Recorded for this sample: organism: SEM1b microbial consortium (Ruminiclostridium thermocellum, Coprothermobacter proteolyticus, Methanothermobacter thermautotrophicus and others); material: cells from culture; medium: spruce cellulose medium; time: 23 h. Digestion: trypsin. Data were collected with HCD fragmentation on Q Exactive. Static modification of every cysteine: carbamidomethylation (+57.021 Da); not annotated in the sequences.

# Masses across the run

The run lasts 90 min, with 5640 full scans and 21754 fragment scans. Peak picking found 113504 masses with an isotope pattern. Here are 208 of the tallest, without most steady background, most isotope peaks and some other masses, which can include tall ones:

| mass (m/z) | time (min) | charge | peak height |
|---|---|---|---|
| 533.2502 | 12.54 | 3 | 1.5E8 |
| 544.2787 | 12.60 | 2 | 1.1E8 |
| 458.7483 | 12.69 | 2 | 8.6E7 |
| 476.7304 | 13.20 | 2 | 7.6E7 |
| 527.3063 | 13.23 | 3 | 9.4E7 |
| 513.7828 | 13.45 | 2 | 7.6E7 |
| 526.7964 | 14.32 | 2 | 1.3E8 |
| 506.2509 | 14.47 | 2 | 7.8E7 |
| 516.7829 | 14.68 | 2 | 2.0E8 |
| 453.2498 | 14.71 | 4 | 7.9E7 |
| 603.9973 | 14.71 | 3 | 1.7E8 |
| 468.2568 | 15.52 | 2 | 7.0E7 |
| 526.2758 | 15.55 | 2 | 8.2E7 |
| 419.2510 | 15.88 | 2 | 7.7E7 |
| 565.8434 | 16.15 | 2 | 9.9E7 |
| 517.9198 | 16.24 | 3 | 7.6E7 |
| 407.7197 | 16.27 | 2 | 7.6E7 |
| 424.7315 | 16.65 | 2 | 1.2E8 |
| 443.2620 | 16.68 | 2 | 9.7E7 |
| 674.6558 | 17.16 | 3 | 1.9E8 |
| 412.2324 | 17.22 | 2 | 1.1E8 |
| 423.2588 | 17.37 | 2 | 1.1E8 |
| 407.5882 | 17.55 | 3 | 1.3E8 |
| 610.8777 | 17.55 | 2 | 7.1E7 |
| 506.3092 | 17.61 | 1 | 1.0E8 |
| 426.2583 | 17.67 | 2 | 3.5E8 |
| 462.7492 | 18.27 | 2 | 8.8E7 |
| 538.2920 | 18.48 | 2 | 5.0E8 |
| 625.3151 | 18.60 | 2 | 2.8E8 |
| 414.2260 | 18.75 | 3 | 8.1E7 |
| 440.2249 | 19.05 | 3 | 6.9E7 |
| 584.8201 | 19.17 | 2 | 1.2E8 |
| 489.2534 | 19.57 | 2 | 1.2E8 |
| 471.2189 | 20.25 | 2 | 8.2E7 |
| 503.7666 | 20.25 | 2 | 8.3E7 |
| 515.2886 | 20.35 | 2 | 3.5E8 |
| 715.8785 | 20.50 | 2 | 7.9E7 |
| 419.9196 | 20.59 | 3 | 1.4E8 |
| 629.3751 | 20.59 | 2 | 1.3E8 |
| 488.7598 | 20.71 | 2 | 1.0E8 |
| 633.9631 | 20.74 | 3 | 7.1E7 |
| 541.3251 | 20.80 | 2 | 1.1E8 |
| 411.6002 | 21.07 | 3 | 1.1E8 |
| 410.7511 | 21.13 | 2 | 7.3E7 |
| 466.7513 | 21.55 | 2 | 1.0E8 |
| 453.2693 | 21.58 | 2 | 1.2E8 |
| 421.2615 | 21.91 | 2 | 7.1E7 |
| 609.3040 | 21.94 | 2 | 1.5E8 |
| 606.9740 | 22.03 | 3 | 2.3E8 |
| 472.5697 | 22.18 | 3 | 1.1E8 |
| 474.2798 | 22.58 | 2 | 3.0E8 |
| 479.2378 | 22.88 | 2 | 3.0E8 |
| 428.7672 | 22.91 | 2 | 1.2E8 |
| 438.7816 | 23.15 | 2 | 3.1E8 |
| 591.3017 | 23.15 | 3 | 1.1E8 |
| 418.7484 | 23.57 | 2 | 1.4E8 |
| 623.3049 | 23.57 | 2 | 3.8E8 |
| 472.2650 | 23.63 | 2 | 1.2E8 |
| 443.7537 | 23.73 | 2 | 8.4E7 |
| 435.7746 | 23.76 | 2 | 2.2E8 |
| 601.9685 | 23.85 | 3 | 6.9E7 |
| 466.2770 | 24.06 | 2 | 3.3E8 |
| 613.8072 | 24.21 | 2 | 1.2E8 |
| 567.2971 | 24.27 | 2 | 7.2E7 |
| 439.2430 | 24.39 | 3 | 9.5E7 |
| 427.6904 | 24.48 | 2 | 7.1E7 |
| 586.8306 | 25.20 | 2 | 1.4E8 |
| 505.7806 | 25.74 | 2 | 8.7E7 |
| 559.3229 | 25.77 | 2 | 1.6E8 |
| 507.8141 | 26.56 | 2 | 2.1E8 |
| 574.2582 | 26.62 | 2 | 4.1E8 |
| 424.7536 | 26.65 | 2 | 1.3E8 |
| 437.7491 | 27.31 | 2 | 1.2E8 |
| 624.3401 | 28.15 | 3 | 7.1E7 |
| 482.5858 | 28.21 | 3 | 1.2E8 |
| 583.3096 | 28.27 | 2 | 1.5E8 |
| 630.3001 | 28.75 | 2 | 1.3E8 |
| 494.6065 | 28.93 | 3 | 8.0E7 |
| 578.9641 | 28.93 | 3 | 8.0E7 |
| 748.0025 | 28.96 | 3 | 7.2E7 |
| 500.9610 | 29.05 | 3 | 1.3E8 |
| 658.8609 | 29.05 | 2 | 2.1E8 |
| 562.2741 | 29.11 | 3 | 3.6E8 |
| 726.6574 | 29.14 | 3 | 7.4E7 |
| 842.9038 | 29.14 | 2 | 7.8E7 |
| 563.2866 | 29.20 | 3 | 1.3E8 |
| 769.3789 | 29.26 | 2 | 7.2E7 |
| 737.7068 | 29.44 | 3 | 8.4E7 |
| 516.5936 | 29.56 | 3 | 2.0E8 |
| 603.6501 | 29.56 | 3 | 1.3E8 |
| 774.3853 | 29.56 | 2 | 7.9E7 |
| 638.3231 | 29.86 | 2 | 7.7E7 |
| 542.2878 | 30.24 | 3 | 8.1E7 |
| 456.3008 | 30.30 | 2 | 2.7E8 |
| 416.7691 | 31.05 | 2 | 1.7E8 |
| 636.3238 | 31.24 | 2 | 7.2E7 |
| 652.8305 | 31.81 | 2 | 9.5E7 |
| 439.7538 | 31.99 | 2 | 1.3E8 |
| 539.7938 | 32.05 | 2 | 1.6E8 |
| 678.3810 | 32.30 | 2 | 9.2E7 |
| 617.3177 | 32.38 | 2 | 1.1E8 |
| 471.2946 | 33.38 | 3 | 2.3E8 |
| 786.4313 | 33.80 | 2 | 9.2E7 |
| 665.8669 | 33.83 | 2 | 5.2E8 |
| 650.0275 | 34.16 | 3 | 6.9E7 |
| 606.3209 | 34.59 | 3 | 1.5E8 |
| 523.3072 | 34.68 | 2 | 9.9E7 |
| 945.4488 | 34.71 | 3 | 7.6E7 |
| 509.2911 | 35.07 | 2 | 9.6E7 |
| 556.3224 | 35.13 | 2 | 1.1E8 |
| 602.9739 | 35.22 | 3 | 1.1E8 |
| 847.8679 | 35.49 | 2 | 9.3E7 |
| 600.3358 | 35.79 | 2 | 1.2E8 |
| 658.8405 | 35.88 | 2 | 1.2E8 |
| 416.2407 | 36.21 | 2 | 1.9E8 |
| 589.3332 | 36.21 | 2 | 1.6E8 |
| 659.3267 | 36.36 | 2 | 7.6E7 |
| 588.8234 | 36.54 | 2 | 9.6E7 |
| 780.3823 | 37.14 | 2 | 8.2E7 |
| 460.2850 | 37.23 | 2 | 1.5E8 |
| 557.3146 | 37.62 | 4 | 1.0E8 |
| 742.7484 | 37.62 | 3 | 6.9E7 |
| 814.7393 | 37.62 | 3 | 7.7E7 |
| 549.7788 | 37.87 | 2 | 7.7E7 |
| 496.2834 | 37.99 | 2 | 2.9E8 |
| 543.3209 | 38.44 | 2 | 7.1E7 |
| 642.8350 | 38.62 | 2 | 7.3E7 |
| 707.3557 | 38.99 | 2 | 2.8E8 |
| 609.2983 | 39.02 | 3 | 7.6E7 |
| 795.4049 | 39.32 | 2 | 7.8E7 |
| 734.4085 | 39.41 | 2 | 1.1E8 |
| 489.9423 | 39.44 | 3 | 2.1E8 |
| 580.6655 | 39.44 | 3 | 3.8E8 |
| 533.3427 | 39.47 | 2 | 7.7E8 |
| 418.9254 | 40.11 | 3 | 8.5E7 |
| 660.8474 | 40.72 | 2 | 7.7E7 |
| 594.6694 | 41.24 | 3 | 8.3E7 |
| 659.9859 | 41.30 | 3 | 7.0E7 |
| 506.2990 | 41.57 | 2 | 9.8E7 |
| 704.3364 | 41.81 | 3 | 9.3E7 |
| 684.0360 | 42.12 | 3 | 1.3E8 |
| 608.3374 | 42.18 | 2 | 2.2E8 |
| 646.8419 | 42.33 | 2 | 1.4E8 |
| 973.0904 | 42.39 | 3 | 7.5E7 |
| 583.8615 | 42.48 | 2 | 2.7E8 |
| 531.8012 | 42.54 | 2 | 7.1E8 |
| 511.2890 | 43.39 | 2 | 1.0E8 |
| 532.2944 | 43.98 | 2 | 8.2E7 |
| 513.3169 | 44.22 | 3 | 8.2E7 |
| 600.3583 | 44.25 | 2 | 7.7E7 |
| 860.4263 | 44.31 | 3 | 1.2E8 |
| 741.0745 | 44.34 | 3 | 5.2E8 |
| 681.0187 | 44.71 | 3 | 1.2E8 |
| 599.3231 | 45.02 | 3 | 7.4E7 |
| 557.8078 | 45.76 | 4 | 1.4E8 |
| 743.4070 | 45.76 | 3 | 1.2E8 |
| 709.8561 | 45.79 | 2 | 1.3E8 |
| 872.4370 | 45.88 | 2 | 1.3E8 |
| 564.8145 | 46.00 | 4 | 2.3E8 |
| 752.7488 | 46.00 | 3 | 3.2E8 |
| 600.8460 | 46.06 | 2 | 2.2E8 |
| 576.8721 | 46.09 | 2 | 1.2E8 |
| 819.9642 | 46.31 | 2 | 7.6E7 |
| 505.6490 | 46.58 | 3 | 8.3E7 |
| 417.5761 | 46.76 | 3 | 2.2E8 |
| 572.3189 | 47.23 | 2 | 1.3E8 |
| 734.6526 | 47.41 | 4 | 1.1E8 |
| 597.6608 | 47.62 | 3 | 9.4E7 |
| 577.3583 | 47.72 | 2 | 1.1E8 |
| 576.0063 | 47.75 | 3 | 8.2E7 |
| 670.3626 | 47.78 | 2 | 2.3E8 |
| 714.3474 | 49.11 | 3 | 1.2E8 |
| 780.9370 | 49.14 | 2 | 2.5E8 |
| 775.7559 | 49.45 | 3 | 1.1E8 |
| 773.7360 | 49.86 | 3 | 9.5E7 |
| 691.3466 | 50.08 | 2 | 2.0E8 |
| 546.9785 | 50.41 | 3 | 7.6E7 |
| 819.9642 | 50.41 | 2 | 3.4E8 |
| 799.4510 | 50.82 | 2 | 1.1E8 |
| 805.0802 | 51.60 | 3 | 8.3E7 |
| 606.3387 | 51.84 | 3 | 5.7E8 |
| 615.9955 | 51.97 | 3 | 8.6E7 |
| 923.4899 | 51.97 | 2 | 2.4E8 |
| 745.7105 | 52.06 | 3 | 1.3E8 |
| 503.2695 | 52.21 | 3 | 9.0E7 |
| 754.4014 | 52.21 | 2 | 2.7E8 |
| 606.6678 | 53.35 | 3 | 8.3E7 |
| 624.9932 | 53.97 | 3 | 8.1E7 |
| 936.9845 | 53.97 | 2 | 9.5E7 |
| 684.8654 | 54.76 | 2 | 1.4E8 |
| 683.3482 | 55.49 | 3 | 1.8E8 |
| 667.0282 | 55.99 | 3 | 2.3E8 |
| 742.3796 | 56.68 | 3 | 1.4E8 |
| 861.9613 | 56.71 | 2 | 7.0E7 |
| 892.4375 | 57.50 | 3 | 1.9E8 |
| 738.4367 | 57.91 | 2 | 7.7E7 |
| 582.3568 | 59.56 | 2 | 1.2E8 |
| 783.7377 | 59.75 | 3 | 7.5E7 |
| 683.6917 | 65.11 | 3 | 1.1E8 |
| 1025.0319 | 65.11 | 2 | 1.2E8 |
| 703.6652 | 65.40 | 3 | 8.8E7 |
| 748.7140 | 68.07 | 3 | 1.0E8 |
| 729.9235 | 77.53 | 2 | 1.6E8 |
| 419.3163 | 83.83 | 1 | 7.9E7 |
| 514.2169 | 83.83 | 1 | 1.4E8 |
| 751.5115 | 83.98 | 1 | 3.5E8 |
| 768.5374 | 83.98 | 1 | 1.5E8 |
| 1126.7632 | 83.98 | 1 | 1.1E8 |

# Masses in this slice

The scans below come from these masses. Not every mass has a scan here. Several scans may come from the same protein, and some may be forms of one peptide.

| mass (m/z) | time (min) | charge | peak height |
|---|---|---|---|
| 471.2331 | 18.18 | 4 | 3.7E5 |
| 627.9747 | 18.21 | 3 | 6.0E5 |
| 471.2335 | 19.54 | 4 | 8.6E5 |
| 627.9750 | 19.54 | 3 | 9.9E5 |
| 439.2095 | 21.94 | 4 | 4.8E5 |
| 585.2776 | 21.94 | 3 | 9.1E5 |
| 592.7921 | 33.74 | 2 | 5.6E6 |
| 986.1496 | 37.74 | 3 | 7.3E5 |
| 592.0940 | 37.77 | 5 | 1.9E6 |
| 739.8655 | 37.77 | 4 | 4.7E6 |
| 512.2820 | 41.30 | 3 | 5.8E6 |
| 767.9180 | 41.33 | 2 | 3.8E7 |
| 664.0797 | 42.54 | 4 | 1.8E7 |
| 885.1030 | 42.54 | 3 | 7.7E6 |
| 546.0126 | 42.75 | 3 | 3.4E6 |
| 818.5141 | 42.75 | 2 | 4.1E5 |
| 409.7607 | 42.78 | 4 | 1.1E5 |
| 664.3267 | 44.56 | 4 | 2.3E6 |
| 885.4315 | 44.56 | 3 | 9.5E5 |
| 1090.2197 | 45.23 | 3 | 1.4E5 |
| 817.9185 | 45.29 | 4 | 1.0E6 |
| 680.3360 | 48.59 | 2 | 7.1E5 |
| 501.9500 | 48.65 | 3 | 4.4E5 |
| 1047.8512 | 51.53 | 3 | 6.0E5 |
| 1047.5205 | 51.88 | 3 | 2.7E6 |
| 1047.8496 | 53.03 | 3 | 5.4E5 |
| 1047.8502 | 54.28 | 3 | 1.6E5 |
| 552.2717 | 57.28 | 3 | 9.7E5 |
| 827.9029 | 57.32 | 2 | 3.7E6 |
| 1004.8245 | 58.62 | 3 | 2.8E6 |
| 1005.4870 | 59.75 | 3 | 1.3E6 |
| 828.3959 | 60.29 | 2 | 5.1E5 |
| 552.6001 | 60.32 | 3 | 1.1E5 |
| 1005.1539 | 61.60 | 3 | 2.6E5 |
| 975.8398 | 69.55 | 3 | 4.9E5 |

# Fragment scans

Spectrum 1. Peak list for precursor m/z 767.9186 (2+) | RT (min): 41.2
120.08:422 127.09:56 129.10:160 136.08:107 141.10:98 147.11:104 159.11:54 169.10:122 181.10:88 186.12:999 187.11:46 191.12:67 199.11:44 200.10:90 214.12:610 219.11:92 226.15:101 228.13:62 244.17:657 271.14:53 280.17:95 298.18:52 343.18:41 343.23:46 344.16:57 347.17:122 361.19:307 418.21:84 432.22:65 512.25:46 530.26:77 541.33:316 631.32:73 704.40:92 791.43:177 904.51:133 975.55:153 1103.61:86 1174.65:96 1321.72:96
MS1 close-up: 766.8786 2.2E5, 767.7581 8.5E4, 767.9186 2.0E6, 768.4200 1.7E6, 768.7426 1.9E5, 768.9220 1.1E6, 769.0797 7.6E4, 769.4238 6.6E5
Proposed sequence: NVFAQAISYPTVPK
Conf.: 0.99
Matched peaks:
120.08	imm. F
129.10	y1-H2O
136.08	imm. Y
147.11	y1
181.10	int. PT-H2O
186.12	a2
191.12	int. FA-CO
199.11	int. PT
200.10	int. AQ
214.12	b2
219.11	int. FA
226.15	y2-H2O
244.17	y2
271.14	int. AQA
280.17	int. PTV-H2O
298.18	int. PTV
343.18	b3-H2O
343.23	y3
344.16	b3-NH3
347.17	int. FAQ
361.19	b3
418.21	int. FAQA
432.22	b4
541.33	y5
631.32	b6
704.40	y6
791.43	y7
904.51	y8
975.55	y9
1103.61	y10
1174.65	y11
1321.72	y12

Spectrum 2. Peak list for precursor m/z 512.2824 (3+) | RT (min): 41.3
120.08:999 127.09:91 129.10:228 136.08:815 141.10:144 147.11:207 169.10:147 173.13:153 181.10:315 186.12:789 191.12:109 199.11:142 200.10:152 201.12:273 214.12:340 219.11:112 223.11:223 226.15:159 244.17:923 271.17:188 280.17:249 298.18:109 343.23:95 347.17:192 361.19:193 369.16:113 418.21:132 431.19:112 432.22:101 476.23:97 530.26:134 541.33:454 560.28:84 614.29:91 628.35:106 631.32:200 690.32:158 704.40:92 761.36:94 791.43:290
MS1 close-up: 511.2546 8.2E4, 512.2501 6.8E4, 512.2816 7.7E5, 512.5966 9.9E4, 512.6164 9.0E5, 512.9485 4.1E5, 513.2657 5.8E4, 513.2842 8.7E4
The same neutral mass as scan 1, at another charge and at about the same time. Recurring here: that scan's b4, b6, y1, y2, y3, y5, y6 and y7.
Proposed sequence: NVFAQAISYPTVPK
Conf.: 0.99
Matched peaks:
120.08	imm. F
129.10	y1-H2O
136.08	imm. Y
147.11	y1
173.13	int. IS-CO
181.10	int. PT-H2O
186.12	a2
191.12	int. FA-CO
199.11	int. PT
200.10	int. AQ
201.12	int. IS
214.12	b2
219.11	int. FA
226.15	y2-H2O
244.17	y2
271.17	y5 2+
280.17	int. PTV-H2O
298.18	int. PTV
343.23	y3
347.17	int. FAQ
361.19	b3
418.21	int. FAQA
432.22	b4
541.33	y5
560.28	b5
614.29	b6-NH3
631.32	b6
704.40	y6
791.43	y7

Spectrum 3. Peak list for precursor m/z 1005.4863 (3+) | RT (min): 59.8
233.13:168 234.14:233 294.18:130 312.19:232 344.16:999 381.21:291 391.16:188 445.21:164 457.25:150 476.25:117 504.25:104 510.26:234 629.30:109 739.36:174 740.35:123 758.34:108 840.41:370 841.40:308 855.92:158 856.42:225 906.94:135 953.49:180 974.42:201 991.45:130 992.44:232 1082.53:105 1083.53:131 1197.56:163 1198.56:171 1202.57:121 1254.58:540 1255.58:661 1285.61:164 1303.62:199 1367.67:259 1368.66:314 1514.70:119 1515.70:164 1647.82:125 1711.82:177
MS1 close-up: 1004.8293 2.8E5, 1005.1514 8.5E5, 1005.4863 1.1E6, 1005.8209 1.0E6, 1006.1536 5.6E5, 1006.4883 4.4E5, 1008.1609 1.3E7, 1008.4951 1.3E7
Proposed sequence: AGFDLGNSQ(deam)TPITPVM(ox)IGDEITTQEFSK isolated at M+1
Conf.: 0.70
Other contenders: AGFDLGN(deam)SQTPITPVM(ox)IGDEITTQ(deam)EFSK (confidence 0.10); AGFDLGNSQ(deam)TPITPVM(ox)IGDEITTQ(deam)EFSK (confidence 0.10)
Matched peaks (best match):
234.14	y2
294.18	int. TPI-H2O
312.19	int. TPI
344.16	int. PVM(ox)
381.21	y3
391.16	b4
445.21	int. TPVM(ox)
457.25	int. PVM(ox)I
476.25	a5
504.25	b5
510.26	y4
629.30	int. PVM(ox)IGD
739.36	y6
840.41	y7
855.92	y15 2+
856.42	y15 2+ M+1
953.49	y8
974.42	b10-H2O
992.44	b10
1082.53	y9
1197.56	y10
1198.56	y10 M+1
1202.57	b12
1254.58	y11
1255.58	y11 M+1
1285.61	b13-H2O
1303.62	b13
1367.67	y12
1368.66	y12 M+1
1514.70	y13
1515.70	y13 M+1

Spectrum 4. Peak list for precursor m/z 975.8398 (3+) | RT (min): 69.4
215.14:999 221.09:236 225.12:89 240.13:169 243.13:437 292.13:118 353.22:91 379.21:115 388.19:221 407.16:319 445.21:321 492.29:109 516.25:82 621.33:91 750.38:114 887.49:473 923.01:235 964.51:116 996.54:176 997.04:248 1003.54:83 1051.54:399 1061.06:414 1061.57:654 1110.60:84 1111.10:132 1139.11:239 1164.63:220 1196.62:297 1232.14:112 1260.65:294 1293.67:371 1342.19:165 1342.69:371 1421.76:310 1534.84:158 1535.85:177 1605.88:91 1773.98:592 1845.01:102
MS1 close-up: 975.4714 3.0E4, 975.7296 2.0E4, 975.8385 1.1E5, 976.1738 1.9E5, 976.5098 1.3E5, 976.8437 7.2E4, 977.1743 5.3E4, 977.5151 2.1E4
Proposed sequence: EIYGADGVEFAPAALKEIN(deam)TLEELGFK
Conf.: 0.75
Matched peaks:
215.14	a2
221.09	int. YG
225.12	b2-H2O
240.13	int. APA
243.13	b2
292.13	int. YGA
353.22	int. PAAL
388.19	b3-H2O
407.16	int. YGAD
445.21	b4-H2O
516.25	b5-H2O
887.49	y16 2+
923.01	y17 2+
996.54	y18 2+
997.04	y18 2+ M+1
1051.54	y9
1061.06	y19 2+
1061.57	y19 2+ M+1
1110.60	y20 2+
1111.10	y20 2+ M+1
1139.11	y21 2+
1164.63	y10
1196.62	y22 2+
1232.14	y23 2+
1260.65	y24 2+
1293.67	y11
1342.19	y25 2+
1342.69	y25 2+ M+1
1421.76	y12
1534.84	y13
1535.85	y13 M+1
1605.88	y14
1773.98	y16
1845.01	y17

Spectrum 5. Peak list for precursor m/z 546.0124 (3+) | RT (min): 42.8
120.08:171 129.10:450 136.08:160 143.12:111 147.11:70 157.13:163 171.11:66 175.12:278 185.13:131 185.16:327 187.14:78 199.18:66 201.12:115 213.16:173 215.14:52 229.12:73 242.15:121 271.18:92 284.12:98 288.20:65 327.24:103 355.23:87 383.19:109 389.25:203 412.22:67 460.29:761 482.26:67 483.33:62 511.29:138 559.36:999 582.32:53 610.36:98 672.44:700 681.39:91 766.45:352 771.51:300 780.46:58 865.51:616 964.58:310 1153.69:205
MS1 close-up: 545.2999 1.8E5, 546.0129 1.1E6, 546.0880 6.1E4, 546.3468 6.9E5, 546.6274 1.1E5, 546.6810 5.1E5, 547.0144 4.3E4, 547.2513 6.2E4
Proposed sequence: LAGLKPDAVIIVATVR
Conf.: 0.85
Matched peaks:
157.13	a2
175.12	y1
185.13	b2
242.15	b3
284.12	int. PDA
327.24	a4
355.23	b4
383.19	int. PDAV
412.22	int. KPDA
483.33	b5
766.45	b8
771.51	y7
865.51	b9
1153.69	y11

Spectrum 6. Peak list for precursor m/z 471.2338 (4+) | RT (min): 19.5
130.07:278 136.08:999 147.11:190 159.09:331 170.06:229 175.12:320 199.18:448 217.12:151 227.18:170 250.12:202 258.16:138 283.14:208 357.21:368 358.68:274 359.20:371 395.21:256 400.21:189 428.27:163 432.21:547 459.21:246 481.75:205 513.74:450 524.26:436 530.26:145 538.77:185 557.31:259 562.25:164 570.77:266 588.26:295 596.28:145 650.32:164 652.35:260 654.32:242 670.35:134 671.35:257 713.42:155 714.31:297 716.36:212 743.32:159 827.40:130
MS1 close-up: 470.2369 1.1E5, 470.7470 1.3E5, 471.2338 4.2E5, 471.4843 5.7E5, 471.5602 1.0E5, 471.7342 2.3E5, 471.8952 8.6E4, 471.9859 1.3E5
Proposed sequence: KLWENANYFKEHM(ox)R
Conf.: 0.99
Matched peaks:
136.08	imm. Y
159.09	imm. W
175.12	y1
258.16	y2-CH4SO
358.68	y5 2+
395.21	y3-CH4SO
400.21	y6-CH4SO 2+
428.27	b3
432.21	y6 2+
459.21	y3
481.75	y7-CH4SO 2+
513.74	y7 2+
524.26	y4-CH4SO
538.77	y8-CH4SO 2+
557.31	b4
562.25	y8-NH3 2+
570.77	y8 2+
588.26	y4
652.35	y5-CH4SO
654.32	b5-NH3
671.35	b5

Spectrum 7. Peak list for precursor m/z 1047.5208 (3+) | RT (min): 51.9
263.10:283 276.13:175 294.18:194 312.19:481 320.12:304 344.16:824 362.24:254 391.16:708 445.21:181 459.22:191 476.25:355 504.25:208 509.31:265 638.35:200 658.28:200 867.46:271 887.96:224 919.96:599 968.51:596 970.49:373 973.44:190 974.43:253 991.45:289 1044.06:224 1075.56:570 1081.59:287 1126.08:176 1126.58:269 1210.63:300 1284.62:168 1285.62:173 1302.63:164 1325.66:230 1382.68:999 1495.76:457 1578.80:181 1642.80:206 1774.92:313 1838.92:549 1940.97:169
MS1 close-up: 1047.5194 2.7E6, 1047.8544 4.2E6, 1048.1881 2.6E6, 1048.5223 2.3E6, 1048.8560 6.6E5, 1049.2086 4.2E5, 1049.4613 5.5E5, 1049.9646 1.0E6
Proposed sequence: AGFDLGNSQTPITPVM(ox)IGDEITTQEFSKK
Conf.: 0.99
Matched peaks:
263.10	int. FD
276.13	b3
294.18	int. TPI-H2O
312.19	int. TPI
320.12	int. GFD
344.16	int. PVM(ox)
362.24	y3
391.16	b4
445.21	int. TPVM(ox)
476.25	a5
504.25	b5
509.31	y4
638.35	y5
658.28	b7-NH3
867.46	y7
887.96	y16-CH4SO 2+
919.96	y16 2+
968.51	y8
970.49	y17 2+
973.44	b10-H2O
974.43	b10-NH3
991.45	b10
1075.56	y19 2+
1081.59	y9
1126.08	y20 2+
1126.58	y20 2+ M+1
1210.63	y10
1284.62	b13-H2O
1285.62	b13-H2O M+1
1302.63	b13
1325.66	y11
1382.68	y12
1495.76	y13
1578.80	y14-CH4SO
1642.80	y14
1774.92	y16-CH4SO
1838.92	y16

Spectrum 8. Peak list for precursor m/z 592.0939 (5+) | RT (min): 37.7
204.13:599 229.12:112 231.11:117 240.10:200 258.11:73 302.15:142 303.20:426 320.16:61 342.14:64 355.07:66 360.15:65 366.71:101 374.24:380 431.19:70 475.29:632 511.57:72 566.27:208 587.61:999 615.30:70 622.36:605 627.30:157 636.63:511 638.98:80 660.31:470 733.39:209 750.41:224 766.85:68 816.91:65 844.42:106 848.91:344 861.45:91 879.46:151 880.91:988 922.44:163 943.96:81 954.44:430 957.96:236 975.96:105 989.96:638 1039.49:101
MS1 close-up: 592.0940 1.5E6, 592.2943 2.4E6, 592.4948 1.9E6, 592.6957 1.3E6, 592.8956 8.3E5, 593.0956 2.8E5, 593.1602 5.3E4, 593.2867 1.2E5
Proposed sequence: M(ox)RVM(ox)ISATHSRDDLDFAVEQFTAVGK
Conf.: 0.90
Matched peaks:
204.13	y2
229.12	int. DL
240.10	int. EQ-H2O
258.11	int. EQ
302.15	int. FTA-H2O
303.20	y3
320.16	int. FTA
366.71	y7-H2O 2+
374.24	y4
475.29	y5
511.57	b13 3+
587.61	b15 3+
622.36	y6
636.63	b16 3+
660.31	b17 3+
733.39	y7-NH3
750.41	y7
766.85	b13 2+
861.45	y8-H2O
879.46	y8
880.91	b15 2+
922.44	b8
954.44	b16 2+
989.96	b17 2+
1039.49	b18 2+

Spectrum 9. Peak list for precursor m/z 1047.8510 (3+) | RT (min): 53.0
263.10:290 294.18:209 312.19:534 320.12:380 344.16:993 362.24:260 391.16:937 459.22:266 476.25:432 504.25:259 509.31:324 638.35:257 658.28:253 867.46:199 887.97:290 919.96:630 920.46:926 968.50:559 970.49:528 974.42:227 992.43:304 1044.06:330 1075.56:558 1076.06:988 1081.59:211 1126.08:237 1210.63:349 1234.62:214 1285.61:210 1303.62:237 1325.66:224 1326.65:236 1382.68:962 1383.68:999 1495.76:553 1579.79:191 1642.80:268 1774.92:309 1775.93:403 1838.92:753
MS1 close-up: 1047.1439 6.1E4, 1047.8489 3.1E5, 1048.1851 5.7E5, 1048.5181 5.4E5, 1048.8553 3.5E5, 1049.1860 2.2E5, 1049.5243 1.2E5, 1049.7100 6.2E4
Compared with scan 7, the neutral mass is about 0.99 Da heavier. Shared peaks include that scan's y12, y13, y14, y16, y16 2+, y17 2+, y19 2+ and y20 2+. Shifted by that mass: scan 7's b10 to 992.43, b13 to 1303.62.
Proposed sequence: AGFDLGNSQ(deam)TPITPVM(ox)IGDEITTQEFSKK
Conf.: 0.55
Other contenders: AGFDLGN(deam)SQTPITPVM(ox)IGDEITTQEFSKK (confidence 0.40)
Matched peaks (best match):
263.10	int. FD
294.18	int. TPI-H2O
312.19	int. TPI
320.12	int. GFD
344.16	int. PVM(ox)
362.24	y3
391.16	b4
476.25	a5
504.25	b5
509.31	y4
638.35	y5
658.28	b7-NH3
867.46	y7
887.97	y16-CH4SO 2+
919.96	y16 2+
920.46	y16 2+ M+1
968.50	y8
970.49	y17 2+
974.42	b10-H2O
992.43	b10
1075.56	y19 2+
1076.06	y19 2+ M+1
1081.59	y9
1126.08	y20 2+
1210.63	y10
1285.61	b13-H2O
1303.62	b13
1325.66	y11
1326.65	y11 M+1
1382.68	y12
1383.68	y12 M+1
1495.76	y13
1642.80	y14
1774.92	y16-CH4SO
1775.93	y16-CH4SO M+1
1838.92	y16

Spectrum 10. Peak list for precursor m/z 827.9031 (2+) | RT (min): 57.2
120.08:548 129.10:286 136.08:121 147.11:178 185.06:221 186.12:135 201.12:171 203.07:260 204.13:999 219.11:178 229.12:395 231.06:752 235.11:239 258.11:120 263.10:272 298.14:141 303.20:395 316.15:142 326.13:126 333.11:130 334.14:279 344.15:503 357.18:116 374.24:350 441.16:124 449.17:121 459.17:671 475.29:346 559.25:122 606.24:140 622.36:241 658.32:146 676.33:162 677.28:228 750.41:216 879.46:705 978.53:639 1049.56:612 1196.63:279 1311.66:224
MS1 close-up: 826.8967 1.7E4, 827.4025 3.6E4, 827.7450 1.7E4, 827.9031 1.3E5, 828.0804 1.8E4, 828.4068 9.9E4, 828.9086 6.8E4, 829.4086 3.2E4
Compared with scan 8, the neutral mass is about 1301.64 Da lighter. Recurring here: scan 8's y2, y3, y4, y5, y6, y7 and y8.
Proposed sequence: DDLDFAVEQFTAVGK
Conf.: 0.99
Matched peaks:
120.08	imm. F
129.10	y1-H2O
147.11	y1
186.12	y2-H2O
201.12	int. DL-CO
203.07	a2
204.13	y2
219.11	int. FA
229.12	int. DL
231.06	b2
235.11	int. DF-CO
258.11	int. EQ
263.10	int. DF
303.20	y3
316.15	a3
326.13	b3-H2O
334.14	int. DFA
344.15	b3
357.18	int. VEQ
374.24	y4
441.16	b4-H2O
459.17	b4
475.29	y5
606.24	b5
622.36	y6
677.28	b6
750.41	y7
879.46	y8
978.53	y9
1049.56	y10
1196.63	y11
1311.66	y12

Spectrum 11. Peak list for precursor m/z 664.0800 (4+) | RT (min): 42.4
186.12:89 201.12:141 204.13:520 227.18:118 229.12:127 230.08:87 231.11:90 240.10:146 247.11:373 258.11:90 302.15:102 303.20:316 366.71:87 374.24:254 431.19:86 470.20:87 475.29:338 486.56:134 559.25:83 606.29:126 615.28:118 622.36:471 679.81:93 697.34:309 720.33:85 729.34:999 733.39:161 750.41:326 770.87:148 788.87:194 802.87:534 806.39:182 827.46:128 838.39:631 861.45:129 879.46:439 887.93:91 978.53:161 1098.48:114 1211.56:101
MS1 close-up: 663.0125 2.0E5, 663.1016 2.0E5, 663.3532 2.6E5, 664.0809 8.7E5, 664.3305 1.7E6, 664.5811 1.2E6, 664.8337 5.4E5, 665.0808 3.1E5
Compared with scan 8, this peptide measures about 303.14 Da lighter. Shared peaks include that scan's y2, y3, y4, y5, y6, y7 and y8. Shifted by that mass, divided by the ion's charge: that scan's b13 2+ to 615.28 (b11 2+ here), b15 2+ to 729.34 (b13 2+ here), b15 3+ to 486.56 (b13 3+ here), b16 2+ to 802.87 (b14 2+ here), b17 2+ to 838.39 (b15 2+ here).
Proposed sequence: VM(ox)ISATHSRDDLDFAVEQFTAVGK
Conf.: 0.99
Matched peaks:
186.12	y2-H2O
201.12	int. IS
204.13	y2
229.12	int. DL
240.10	int. EQ-H2O
247.11	b2
258.11	int. EQ
303.20	y3
366.71	y7-H2O 2+
374.24	y4
475.29	y5
486.56	b13 3+
615.28	b11 2+
622.36	y6
720.33	b13-H2O 2+
729.34	b13 2+
733.39	y7-NH3
750.41	y7
802.87	b14 2+
838.39	b15 2+
861.45	y8-H2O
879.46	y8
887.93	b16 2+
978.53	y9

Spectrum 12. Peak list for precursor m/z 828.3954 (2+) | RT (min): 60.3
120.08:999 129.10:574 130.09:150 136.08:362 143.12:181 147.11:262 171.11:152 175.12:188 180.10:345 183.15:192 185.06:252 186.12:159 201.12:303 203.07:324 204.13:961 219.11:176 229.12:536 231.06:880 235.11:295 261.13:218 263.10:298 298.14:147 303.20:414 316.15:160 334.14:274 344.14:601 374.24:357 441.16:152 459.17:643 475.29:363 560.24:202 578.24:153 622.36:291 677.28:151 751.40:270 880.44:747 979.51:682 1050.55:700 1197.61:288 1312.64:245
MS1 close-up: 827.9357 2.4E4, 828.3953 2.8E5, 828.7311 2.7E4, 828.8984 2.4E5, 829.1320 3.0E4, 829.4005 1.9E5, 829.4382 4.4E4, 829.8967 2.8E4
Relative to scan 10, this peptide measures about 0.98 Da heavier. Recurring here: that scan's b4, b6, y1, y2, y3, y4, y5 and y6. Shifted by that mass: that scan's y7 to 751.40, y8 to 880.44, y9 to 979.51, y10 to 1050.55, y11 to 1197.61.
Proposed sequence: DDLDFAVEQ(deam)FTAVGK
Conf.: 0.99
Matched peaks:
120.08	imm. F
129.10	y1-H2O
130.09	y1-NH3
143.12	int. AV-CO
147.11	y1
171.11	int. AV
186.12	y2-H2O
201.12	int. DL-CO
203.07	a2
204.13	y2
219.11	int. FA
229.12	int. DL
231.06	b2
235.11	int. DF-CO
263.10	int. DF
303.20	y3
316.15	a3
334.14	int. DFA
344.14	b3
374.24	y4
441.16	b4-H2O
459.17	b4
475.29	y5
622.36	y6
677.28	b6
751.40	y7
880.44	y8
979.51	y9
1050.55	y10
1197.61	y11
1312.64	y12

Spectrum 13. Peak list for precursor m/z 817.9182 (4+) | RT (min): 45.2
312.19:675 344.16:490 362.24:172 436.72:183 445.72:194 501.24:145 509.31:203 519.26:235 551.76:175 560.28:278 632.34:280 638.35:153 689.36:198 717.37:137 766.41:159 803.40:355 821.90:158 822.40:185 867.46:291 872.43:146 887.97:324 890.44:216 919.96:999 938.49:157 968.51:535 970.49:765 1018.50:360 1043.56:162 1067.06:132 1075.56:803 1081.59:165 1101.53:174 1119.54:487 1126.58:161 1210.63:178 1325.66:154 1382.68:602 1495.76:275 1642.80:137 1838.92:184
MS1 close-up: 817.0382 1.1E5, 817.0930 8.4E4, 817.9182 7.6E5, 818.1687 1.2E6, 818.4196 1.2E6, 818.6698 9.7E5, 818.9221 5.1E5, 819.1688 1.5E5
Against scan 7, the neutral mass is about 128.10 Da heavier. The peaks in common include that scan's y11, y12, y13, y14, y16, y16 2+, y17 2+ and y19 2+. Shifted by that mass: that scan's b4 to 519.26 (b5 here), b5 to 632.34 (b6 here), b10 to 1119.54 (b11 here).
Proposed sequence: KAGFDLGNSQTPITPVM(ox)IGDEITTQEFSKK
Conf.: 0.99
Matched peaks:
312.19	int. TPI
344.16	int. PVM(ox)
362.24	y3
436.72	b9-H2O 2+
445.72	b9 2+
501.24	b5-H2O
509.31	y4
519.26	b5
551.76	b11-NH3 2+
560.28	b11 2+
632.34	b6
638.35	y5
689.36	b7
717.37	y19 3+
766.41	y6
803.40	b8
821.90	y14 2+
822.40	y14 2+ M+1
867.46	y7
872.43	b9-H2O
887.97	y16-CH4SO 2+
890.44	b9
919.96	y16 2+
938.49	y17-CH4SO 2+
968.51	y8
970.49	y17 2+
1018.50	b10
1043.56	y19-CH4SO 2+
1075.56	y19 2+
1081.59	y9
1101.53	b11-H2O
1119.54	b11
1210.63	y10
1325.66	y11
1382.68	y12
1495.76	y13
1642.80	y14
1838.92	y16

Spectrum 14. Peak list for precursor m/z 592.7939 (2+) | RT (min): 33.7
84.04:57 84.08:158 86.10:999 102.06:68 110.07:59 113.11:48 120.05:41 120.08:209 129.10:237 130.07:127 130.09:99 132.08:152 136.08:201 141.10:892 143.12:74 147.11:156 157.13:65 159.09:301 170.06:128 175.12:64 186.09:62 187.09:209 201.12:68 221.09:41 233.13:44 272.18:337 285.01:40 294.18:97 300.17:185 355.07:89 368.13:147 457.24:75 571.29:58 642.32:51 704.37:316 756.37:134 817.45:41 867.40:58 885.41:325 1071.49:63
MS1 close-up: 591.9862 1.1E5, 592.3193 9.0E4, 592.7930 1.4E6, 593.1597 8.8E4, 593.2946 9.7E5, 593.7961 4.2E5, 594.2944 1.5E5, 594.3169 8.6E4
Proposed sequence: LWENANYFK
Conf.: 0.99
Matched peaks:
84.04	imm. E-H2O
84.08	imm. K-NH3
86.10	imm. L/I
102.06	imm. E
120.08	imm. F
129.10	y1-H2O
130.09	y1-NH3
136.08	imm. Y
147.11	y1
159.09	imm. W
186.09	int. NA
272.18	a2
294.18	y2
300.17	b2
457.24	y3
571.29	y4
642.32	y5
756.37	y6
867.40	y7-H2O
885.41	y7
1071.49	y8

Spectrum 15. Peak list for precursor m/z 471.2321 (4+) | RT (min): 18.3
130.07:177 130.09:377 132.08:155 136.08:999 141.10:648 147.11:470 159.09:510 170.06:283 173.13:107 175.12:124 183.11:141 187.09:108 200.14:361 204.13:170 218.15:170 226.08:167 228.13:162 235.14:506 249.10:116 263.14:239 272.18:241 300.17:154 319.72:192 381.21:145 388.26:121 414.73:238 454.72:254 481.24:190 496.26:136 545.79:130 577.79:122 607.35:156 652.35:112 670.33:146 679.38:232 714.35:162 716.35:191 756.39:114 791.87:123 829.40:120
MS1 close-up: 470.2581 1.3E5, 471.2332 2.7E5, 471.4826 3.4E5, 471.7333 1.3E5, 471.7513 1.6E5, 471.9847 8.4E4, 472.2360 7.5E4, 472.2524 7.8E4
Proposed sequence: LWENANYFKEHM(ox)RK
Conf.: 0.90
Matched peaks:
130.09	y1-NH3
136.08	imm. Y
147.11	y1
159.09	imm. W
272.18	a2
300.17	b2
496.26	y7 2+
545.79	y8-CH4SO 2+
577.79	y8 2+
652.35	y5-CH4SO
670.33	y10 2+
716.35	y5
791.87	y12 2+

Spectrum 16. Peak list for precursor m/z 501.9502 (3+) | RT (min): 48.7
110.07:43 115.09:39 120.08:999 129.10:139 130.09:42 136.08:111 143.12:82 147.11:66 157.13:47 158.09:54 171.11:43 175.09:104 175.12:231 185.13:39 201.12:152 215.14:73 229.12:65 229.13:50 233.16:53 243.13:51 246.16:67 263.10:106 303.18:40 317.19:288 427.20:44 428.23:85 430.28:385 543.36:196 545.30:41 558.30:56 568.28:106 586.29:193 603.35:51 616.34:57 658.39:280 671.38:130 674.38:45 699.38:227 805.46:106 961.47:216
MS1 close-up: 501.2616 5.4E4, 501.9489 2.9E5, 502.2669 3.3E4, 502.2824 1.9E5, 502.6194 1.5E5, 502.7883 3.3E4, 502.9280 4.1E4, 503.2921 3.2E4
Proposed sequence: GRVDGTLFDILAAR
Conf.: 0.99
Matched peaks:
120.08	imm. F
157.13	int. LA-CO
158.09	y1-NH3
175.12	y1
185.13	int. LA
201.12	int. DI-CO
215.14	int. TL
229.12	int. DI
229.13	y2-NH3
246.16	y2
263.10	int. FD
317.19	y3
428.23	b4
430.28	y4
543.36	y5
558.30	a6
568.28	b6-H2O
586.29	b6
658.39	y6
671.38	a7
699.38	b7
805.46	y7
961.47	b9

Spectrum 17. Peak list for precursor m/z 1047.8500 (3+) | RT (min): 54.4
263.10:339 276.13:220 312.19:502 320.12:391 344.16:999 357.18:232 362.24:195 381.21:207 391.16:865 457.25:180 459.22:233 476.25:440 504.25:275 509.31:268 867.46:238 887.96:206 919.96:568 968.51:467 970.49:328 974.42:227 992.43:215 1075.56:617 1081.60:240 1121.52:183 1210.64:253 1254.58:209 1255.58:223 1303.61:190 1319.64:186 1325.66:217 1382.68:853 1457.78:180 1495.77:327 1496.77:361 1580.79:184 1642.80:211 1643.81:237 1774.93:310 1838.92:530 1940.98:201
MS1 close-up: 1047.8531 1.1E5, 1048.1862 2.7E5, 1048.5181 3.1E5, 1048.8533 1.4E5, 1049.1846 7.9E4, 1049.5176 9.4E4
Against scan 7, the neutral mass is about 0.99 Da heavier. Recurring here: scan 7's y11, y12, y13, y14, y16, y16 2+, y17 2+ and y19 2+. Shifted by that mass: scan 7's b10 to 992.43, b13 to 1303.61.
Proposed sequence: AGFDLGN(deam)SQTPITPVM(ox)IGDEITTQEFSKK
Conf.: 0.55
Other contenders: AGFDLGNSQ(deam)TPITPVM(ox)IGDEITTQEFSKK (confidence 0.40)
Matched peaks (best match):
263.10	int. FD
276.13	b3
312.19	int. TPI
320.12	int. GFD
344.16	int. PVM(ox)
362.24	y3
391.16	b4
457.25	int. PVM(ox)I
476.25	a5
504.25	b5
509.31	y4
867.46	y7
887.96	y16-CH4SO 2+
919.96	y16 2+
968.51	y8
970.49	y17 2+
974.42	b10-H2O
992.43	b10
1075.56	y19 2+
1081.60	y9
1210.64	y10
1303.61	b13
1319.64	y24 2+
1325.66	y11
1382.68	y12
1495.77	y13
1496.77	y13 M+1
1642.80	y14
1643.81	y14 M+1
1774.93	y16-CH4SO
1838.92	y16

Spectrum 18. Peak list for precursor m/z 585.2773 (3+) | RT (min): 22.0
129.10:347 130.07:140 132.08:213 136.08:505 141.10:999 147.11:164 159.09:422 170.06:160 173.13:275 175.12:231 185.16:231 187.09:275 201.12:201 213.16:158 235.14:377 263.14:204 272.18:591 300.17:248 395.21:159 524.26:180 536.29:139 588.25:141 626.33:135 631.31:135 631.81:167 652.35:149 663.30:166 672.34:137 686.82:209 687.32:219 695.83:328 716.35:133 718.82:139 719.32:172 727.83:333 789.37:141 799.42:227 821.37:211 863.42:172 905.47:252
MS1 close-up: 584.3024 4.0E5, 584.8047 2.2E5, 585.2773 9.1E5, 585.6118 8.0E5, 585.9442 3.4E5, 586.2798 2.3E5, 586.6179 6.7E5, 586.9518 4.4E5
Relative to scan 15, this peptide measures about 128.09 Da lighter. Shared peaks include that scan's b2. Moved by the same mass, divided by the ion's charge: that scan's y5 to 588.25 (y4 here), y12 2+ to 727.83 (y11 2+ here).
Proposed sequence: LWENANYFKEHM(ox)R
Conf.: 0.98
Matched peaks:
136.08	imm. Y
159.09	imm. W
175.12	y1
272.18	a2
300.17	b2
395.21	y3-CH4SO
524.26	y4-CH4SO
588.25	y4
631.31	y10-CH4SO 2+
631.81	y10-CH4SO 2+ M+1
652.35	y5-CH4SO
663.30	y10 2+
695.83	y11-CH4SO 2+
716.35	y5
718.82	y11-H2O 2+
719.32	y11-NH3 2+
727.83	y11 2+
799.42	y6-CH4SO
863.42	y6

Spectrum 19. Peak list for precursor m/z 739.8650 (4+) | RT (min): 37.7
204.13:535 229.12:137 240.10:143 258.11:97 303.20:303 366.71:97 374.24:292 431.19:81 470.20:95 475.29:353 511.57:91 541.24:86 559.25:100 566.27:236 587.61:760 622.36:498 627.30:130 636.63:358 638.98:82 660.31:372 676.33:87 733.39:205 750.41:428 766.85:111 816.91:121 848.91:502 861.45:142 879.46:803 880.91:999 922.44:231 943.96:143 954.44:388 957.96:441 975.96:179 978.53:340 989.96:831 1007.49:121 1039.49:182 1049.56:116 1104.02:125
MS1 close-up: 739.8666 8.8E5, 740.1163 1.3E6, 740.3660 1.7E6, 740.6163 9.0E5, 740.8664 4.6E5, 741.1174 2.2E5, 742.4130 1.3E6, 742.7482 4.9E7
Same neutral mass as scan 8, in a different charge state and at about the same time. Shared peaks include scan 8's b18 2+, y2, y3, y4, y5, y6, y7 and y8.
Proposed sequence: M(ox)RVM(ox)ISATHSRDDLDFAVEQFTAVGK
Conf.: 0.90
Matched peaks:
204.13	y2
229.12	int. DL
240.10	int. EQ-H2O
258.11	int. EQ
303.20	y3
366.71	y7-H2O 2+
374.24	y4
475.29	y5
511.57	b13 3+
587.61	b15 3+
622.36	y6
636.63	b16 3+
660.31	b17 3+
733.39	y7-NH3
750.41	y7
766.85	b13 2+
861.45	y8-H2O
879.46	y8
880.91	b15 2+
922.44	b8
954.44	b16 2+
978.53	y9
989.96	b17 2+
1039.49	b18 2+
1049.56	y10
1104.02	b19 2+

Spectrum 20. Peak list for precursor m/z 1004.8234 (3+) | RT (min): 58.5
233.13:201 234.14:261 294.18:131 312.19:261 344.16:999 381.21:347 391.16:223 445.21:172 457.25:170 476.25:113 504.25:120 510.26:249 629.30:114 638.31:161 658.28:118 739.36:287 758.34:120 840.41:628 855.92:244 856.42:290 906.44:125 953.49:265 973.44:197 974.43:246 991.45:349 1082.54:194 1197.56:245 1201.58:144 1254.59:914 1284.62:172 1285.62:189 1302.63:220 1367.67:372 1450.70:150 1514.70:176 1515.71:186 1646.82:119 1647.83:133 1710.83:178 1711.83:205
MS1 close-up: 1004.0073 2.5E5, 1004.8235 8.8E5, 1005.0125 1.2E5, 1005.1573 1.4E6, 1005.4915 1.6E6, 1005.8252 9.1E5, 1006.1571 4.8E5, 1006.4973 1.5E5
Relative to scan 7, the neutral mass is about 128.09 Da lighter. Recurring here: scan 7's b4, b5, b10 and b13. Shifted by that mass: scan 7's y3 to 234.14 (y2 here), y4 to 381.21 (y3 here), y5 to 510.26 (y4 here), y7 to 739.36 (y6 here), y8 to 840.41 (y7 here).
Proposed sequence: AGFDLGNSQTPITPVM(ox)IGDEITTQEFSK
Conf.: 0.99
Matched peaks:
234.14	y2
294.18	int. TPI-H2O
312.19	int. TPI
344.16	int. PVM(ox)
381.21	y3
391.16	b4
445.21	int. TPVM(ox)
457.25	int. PVM(ox)I
476.25	a5
504.25	b5
510.26	y4
629.30	int. PVM(ox)IGD
638.31	y5
658.28	b7-NH3
739.36	y6
840.41	y7
855.92	y15 2+
856.42	y15 2+ M+1
906.44	y16 2+
953.49	y8
973.44	b10-H2O
974.43	b10-NH3
991.45	b10
1082.54	y9
1197.56	y10
1201.58	b12
1254.59	y11
1284.62	b13-H2O
1285.62	b13-H2O M+1
1302.63	b13
1367.67	y12
1450.70	y13-CH4SO
1514.70	y13
1515.71	y13 M+1
1646.82	y15-CH4SO
1647.83	y15-CH4SO M+1
1710.83	y15
1711.83	y15 M+1

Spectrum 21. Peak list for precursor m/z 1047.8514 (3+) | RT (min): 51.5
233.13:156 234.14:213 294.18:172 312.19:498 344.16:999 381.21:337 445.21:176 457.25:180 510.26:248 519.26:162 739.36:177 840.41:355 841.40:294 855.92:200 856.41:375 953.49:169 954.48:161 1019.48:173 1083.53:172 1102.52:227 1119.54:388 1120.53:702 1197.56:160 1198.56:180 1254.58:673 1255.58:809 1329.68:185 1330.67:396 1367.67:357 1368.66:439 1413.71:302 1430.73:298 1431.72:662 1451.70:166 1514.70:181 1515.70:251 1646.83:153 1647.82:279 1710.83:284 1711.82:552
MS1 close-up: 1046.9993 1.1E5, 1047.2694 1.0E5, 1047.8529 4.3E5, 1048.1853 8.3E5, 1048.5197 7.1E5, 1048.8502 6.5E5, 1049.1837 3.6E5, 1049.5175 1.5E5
Relative to scan 20, the neutral mass is about 129.08 Da heavier. The peaks in common include that scan's y7, y8, y10, y11, y12, y13, y15 and y15 2+. Moved by the same mass: that scan's b10 to 1120.53 (b11 here), b12 to 1330.67 (b13 here), b13 to 1431.72 (b14 here).
Proposed sequence: KAGFDLGNSQ(deam)TPITPVM(ox)IGDEITTQEFSK
Conf.: 0.50
Other contenders: KAGFDLGN(deam)SQTPITPVM(ox)IGDEITTQEFSK (confidence 0.40)
Matched peaks (best match):
234.14	y2
294.18	int. TPI-H2O
312.19	int. TPI
344.16	int. PVM(ox)
381.21	y3
445.21	int. TPVM(ox)
457.25	int. PVM(ox)I
510.26	y4
519.26	b5
739.36	y6
840.41	y7
855.92	y15 2+
856.41	y15 2+ M+1
953.49	y8
1019.48	b10
1102.52	b11-H2O
1120.53	b11
1197.56	y10
1198.56	y10 M+1
1254.58	y11
1255.58	y11 M+1
1330.67	b13
1367.67	y12
1368.66	y12 M+1
1413.71	b14-H2O
1431.72	b14
1514.70	y13
1515.70	y13 M+1
1646.83	y15-CH4SO
1647.82	y15-CH4SO M+1
1710.83	y15
1711.82	y15 M+1

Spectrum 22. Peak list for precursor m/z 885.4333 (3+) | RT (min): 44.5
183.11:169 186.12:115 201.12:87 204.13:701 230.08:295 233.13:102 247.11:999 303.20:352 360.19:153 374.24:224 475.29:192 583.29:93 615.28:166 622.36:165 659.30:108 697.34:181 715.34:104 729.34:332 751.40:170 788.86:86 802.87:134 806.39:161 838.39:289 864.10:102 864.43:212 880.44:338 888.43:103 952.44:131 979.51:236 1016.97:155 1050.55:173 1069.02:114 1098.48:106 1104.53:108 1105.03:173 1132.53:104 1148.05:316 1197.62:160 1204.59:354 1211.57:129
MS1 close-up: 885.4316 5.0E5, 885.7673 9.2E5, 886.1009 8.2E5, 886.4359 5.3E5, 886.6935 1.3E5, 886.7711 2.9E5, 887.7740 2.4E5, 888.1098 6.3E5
Relative to scan 11, this peptide measures about 0.99 Da heavier. The peaks in common include that scan's b13 2+, b14 2+, b15 2+, y2, y3, y4, y5 and y6. Shifted by that mass: that scan's y7 to 751.40, y8 to 880.44, y9 to 979.51.
Proposed sequence: VM(ox)ISATHSRDDLDFAVEQ(deam)FTAVGK
Conf.: 0.99
Matched peaks:
183.11	b2-CH4SO
186.12	y2-H2O
201.12	int. IS
204.13	y2
247.11	b2
303.20	y3
360.19	b3
374.24	y4
475.29	y5
615.28	b11 2+
622.36	y6
729.34	b13 2+
751.40	y7
802.87	b14 2+
838.39	b15 2+
864.10	precursor-CH4SO 3+
864.43	precursor-CH4SO 3+ M+1
880.44	y8
952.44	b17 2+
979.51	y9
1016.97	b18 2+
1050.55	y10
1069.02	y19 2+
1104.53	y20 2+
1105.03	y20 2+ M+1
1148.05	y21 2+
1197.62	y11
1204.59	y22 2+

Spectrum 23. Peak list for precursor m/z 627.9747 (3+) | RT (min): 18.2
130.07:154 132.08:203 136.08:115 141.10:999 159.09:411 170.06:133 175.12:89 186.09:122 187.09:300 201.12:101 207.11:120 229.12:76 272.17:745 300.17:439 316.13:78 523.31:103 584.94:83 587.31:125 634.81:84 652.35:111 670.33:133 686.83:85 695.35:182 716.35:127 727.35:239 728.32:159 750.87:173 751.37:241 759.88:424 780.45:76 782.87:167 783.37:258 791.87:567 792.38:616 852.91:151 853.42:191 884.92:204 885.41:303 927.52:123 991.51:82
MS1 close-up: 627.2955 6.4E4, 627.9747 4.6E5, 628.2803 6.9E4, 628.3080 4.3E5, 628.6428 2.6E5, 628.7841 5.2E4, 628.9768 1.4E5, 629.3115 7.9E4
Same neutral mass as scan 15, at another charge and at about the same time. Shared peaks include scan 15's b2, y5, y10 2+ and y12 2+.
Proposed sequence: LWENANYFKEHM(ox)RK
Conf.: 0.99
Matched peaks:
136.08	imm. Y
159.09	imm. W
186.09	int. NA
272.17	a2
300.17	b2
316.13	int. WE
523.31	y4-CH4SO
587.31	y4
634.81	y9 2+
652.35	y5-CH4SO
670.33	y10 2+
695.35	y11-CH4SO 2+
716.35	y5
727.35	y11 2+
759.88	y12-CH4SO 2+
780.45	y6-CH4SO
782.87	y12-H2O 2+
783.37	y12-NH3 2+
791.87	y12 2+
792.38	y12 2+ M+1
852.91	y13-CH4SO 2+
853.42	y13-CH4SO 2+ M+1
884.92	y13 2+
885.41	y13 2+ M+1
927.52	y7-CH4SO
991.51	y7

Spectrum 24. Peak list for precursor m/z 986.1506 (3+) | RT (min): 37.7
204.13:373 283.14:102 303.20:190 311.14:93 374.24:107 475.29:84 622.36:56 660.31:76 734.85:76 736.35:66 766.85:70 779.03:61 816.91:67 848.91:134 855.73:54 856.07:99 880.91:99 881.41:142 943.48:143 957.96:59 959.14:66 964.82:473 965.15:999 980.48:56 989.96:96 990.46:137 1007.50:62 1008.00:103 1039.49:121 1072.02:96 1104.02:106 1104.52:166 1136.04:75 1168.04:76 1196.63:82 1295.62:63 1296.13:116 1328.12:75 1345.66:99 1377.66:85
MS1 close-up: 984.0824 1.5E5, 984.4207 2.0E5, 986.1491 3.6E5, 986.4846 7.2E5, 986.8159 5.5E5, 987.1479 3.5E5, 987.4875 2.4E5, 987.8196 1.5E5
Same neutral mass as scan 19, in a different charge state and at about the same time. The peaks in common include scan 19's b17 2+, b18 2+, b19 2+, y2, y3, y4, y5 and y6.
Proposed sequence: M(ox)RVM(ox)ISATHSRDDLDFAVEQFTAVGK
Conf.: 0.90
Matched peaks:
204.13	y2
303.20	y3
374.24	y4
475.29	y5
622.36	y6
766.85	b13 2+
880.91	b15 2+
881.41	b15 2+ M+1
964.82	precursor-CH4SO 3+
965.15	precursor-CH4SO 3+ M+1
980.48	precursor-NH3 3+
989.96	b17 2+
990.46	b17 2+ M+1
1039.49	b18 2+
1104.02	b19 2+
1104.52	b19 2+ M+1
1168.04	b20 2+
1196.63	y11

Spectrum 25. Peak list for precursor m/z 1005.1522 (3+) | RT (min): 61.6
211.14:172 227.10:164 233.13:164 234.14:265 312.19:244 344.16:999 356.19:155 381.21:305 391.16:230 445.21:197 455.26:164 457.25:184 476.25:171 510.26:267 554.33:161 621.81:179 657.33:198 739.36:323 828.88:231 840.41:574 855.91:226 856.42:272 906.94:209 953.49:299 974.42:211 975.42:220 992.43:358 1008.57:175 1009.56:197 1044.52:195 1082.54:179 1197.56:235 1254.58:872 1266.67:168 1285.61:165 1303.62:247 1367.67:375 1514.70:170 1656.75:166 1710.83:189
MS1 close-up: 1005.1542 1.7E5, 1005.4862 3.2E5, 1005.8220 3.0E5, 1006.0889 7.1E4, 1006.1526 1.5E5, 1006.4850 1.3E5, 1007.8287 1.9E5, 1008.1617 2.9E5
Compared with scan 20, this peptide measures about 0.99 Da heavier. The peaks in common include that scan's y8, y9, y10, y11, y12, y13, y15 and y15 2+. Moved by the same mass: scan 20's b10 to 992.43, b13 to 1303.62.
Proposed sequence: AGFDLGN(deam)SQTPITPVM(ox)IGDEITTQEFSK
Conf.: 0.55
Other contenders: AGFDLGNSQ(deam)TPITPVM(ox)IGDEITTQEFSK (confidence 0.40)
Matched peaks (best match):
211.14	int. PI
234.14	y2
312.19	int. TPI
344.16	int. PVM(ox)
381.21	y3
391.16	b4
445.21	int. TPVM(ox)
457.25	int. PVM(ox)I
510.26	y4
739.36	y6
840.41	y7
855.91	y15 2+
856.42	y15 2+ M+1
953.49	y8
974.42	b10-H2O
975.42	b10-H2O M+1
992.43	b10
1082.54	y9
1197.56	y10
1254.58	y11
1285.61	b13-H2O
1303.62	b13
1367.67	y12
1514.70	y13
1710.83	y15

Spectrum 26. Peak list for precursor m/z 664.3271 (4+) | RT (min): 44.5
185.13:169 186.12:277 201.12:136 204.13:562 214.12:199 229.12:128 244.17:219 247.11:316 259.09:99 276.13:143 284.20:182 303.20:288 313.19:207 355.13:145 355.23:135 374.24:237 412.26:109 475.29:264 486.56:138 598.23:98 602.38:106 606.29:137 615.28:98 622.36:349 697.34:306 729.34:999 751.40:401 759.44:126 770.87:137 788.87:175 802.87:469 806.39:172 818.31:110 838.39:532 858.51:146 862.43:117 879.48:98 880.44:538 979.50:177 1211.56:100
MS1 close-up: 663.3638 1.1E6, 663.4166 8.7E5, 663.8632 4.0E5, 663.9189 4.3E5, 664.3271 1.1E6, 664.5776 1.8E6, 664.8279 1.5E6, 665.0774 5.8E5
Same neutral mass as scan 22, at another charge and at about the same time. The peaks in common include that scan's y2, y3, y4, y5, y6, y7, y8 and y9.
Proposed sequence: VM(ox)ISATHSRDDLDFAVEQ(deam)FTAVGK
Conf.: 0.99
Matched peaks:
186.12	y2-H2O
201.12	int. IS
204.13	y2
229.12	int. DL
247.11	b2
259.09	int. EQ(deam)
303.20	y3
374.24	y4
475.29	y5
486.56	b13 3+
615.28	b11 2+
622.36	y6
729.34	b13 2+
751.40	y7
770.87	y14 2+
802.87	b14 2+
838.39	b15 2+
862.43	y8-H2O
880.44	y8
979.50	y9

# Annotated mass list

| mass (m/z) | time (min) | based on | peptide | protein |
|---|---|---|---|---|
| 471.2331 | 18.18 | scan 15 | LWENANYFKEHM(ox)RK | COPRO5265_1289 |
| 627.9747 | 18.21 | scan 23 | LWENANYFKEHM(ox)RK | COPRO5265_1289 |
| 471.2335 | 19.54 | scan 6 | KLWENANYFKEHM(ox)R | COPRO5265_1289 |
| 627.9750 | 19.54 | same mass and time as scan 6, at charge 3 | KLWENANYFKEHM(ox)R | COPRO5265_1289 |
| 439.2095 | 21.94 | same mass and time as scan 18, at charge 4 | LWENANYFKEHM(ox)R | COPRO5265_1289 |
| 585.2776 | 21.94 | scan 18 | LWENANYFKEHM(ox)R | COPRO5265_1289 |
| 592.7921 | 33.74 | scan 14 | LWENANYFK | COPRO5265_1289 |
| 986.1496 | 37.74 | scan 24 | M(ox)RVM(ox)ISATHSRDDLDFAVEQFTAVGK | COPRO5265_1289 |
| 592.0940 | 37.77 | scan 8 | M(ox)RVM(ox)ISATHSRDDLDFAVEQFTAVGK | COPRO5265_1289 |
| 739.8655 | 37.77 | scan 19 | M(ox)RVM(ox)ISATHSRDDLDFAVEQFTAVGK | COPRO5265_1289 |
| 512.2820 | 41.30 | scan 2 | NVFAQAISYPTVPK | COPRO5265_1289 |
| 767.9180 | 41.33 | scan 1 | NVFAQAISYPTVPK | COPRO5265_1289 |
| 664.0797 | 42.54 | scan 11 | VM(ox)ISATHSRDDLDFAVEQFTAVGK | COPRO5265_1289 |
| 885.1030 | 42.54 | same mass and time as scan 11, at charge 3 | VM(ox)ISATHSRDDLDFAVEQFTAVGK | COPRO5265_1289 |
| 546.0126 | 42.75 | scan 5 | LAGLKPDAVIIVATVR | a variant or close relative of fhs1 |
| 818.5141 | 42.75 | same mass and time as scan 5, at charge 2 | LAGLKPDAVIIVATVR | a variant or close relative of fhs1 |
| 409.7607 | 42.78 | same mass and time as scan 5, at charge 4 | LAGLKPDAVIIVATVR | a variant or close relative of fhs1 |
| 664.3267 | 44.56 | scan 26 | VM(ox)ISATHSRDDLDFAVEQ(deam)FTAVGK | COPRO5265_1289 |
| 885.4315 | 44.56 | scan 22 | VM(ox)ISATHSRDDLDFAVEQ(deam)FTAVGK | COPRO5265_1289 |
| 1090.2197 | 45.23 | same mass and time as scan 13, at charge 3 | KAGFDLGNSQTPITPVM(ox)IGDEITTQEFSKK | COPRO5265_1289 |
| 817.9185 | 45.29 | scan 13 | KAGFDLGNSQTPITPVM(ox)IGDEITTQEFSKK | COPRO5265_1289 |
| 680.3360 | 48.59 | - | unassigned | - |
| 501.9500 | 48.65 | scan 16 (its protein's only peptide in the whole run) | GRVDGTLFDILAAR | DNA polymerase subunit beta (A0A7J4MVW0) (rests on one peptide) |
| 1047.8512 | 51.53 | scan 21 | KAGFDLGNSQ(deam)TPITPVM(ox)IGDEITTQEFSK (site uncertain) | COPRO5265_1289 |
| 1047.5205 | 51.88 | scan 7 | AGFDLGNSQTPITPVM(ox)IGDEITTQEFSKK | COPRO5265_1289 |
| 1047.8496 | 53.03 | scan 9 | AGFDLGNSQ(deam)TPITPVM(ox)IGDEITTQEFSKK (site uncertain) | COPRO5265_1289 |
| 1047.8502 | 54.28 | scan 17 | AGFDLGN(deam)SQTPITPVM(ox)IGDEITTQEFSKK (site uncertain) | COPRO5265_1289 |
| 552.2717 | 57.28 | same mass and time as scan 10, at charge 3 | DDLDFAVEQFTAVGK | COPRO5265_1289 |
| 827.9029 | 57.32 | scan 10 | DDLDFAVEQFTAVGK | COPRO5265_1289 |
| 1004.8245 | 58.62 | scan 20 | AGFDLGNSQTPITPVM(ox)IGDEITTQEFSK | COPRO5265_1289 |
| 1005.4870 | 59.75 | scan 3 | AGFDLGNSQ(deam)TPITPVM(ox)IGDEITTQEFSK isolated at M+1 (modification uncertain) | COPRO5265_1289 |
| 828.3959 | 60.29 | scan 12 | DDLDFAVEQ(deam)FTAVGK | COPRO5265_1289 |
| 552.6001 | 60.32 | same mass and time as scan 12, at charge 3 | DDLDFAVEQ(deam)FTAVGK | COPRO5265_1289 |
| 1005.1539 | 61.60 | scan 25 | AGFDLGN(deam)SQTPITPVM(ox)IGDEITTQEFSK (site uncertain) | COPRO5265_1289 |
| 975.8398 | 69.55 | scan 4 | EIYGADGVEFAPAALKEIN(deam)TLEELGFK (uncertain) | fhs1, if the peptide is right |

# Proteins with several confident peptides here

- Scans 1, 2, 3, 6, 7, 8, 9, 10, 11, 12, 13, 14, 15, 17, 18, 19, 20, 21, 22, 23, 24, 25 and 26: 12 peptides of 8-amino-7-oxononanoate synthase (COPRO5265_1289, B5Y9Z4, Coprothermobacter proteolyticus). These scans cover residues 295-338, 343-356 and 361-386 of its 393 residues.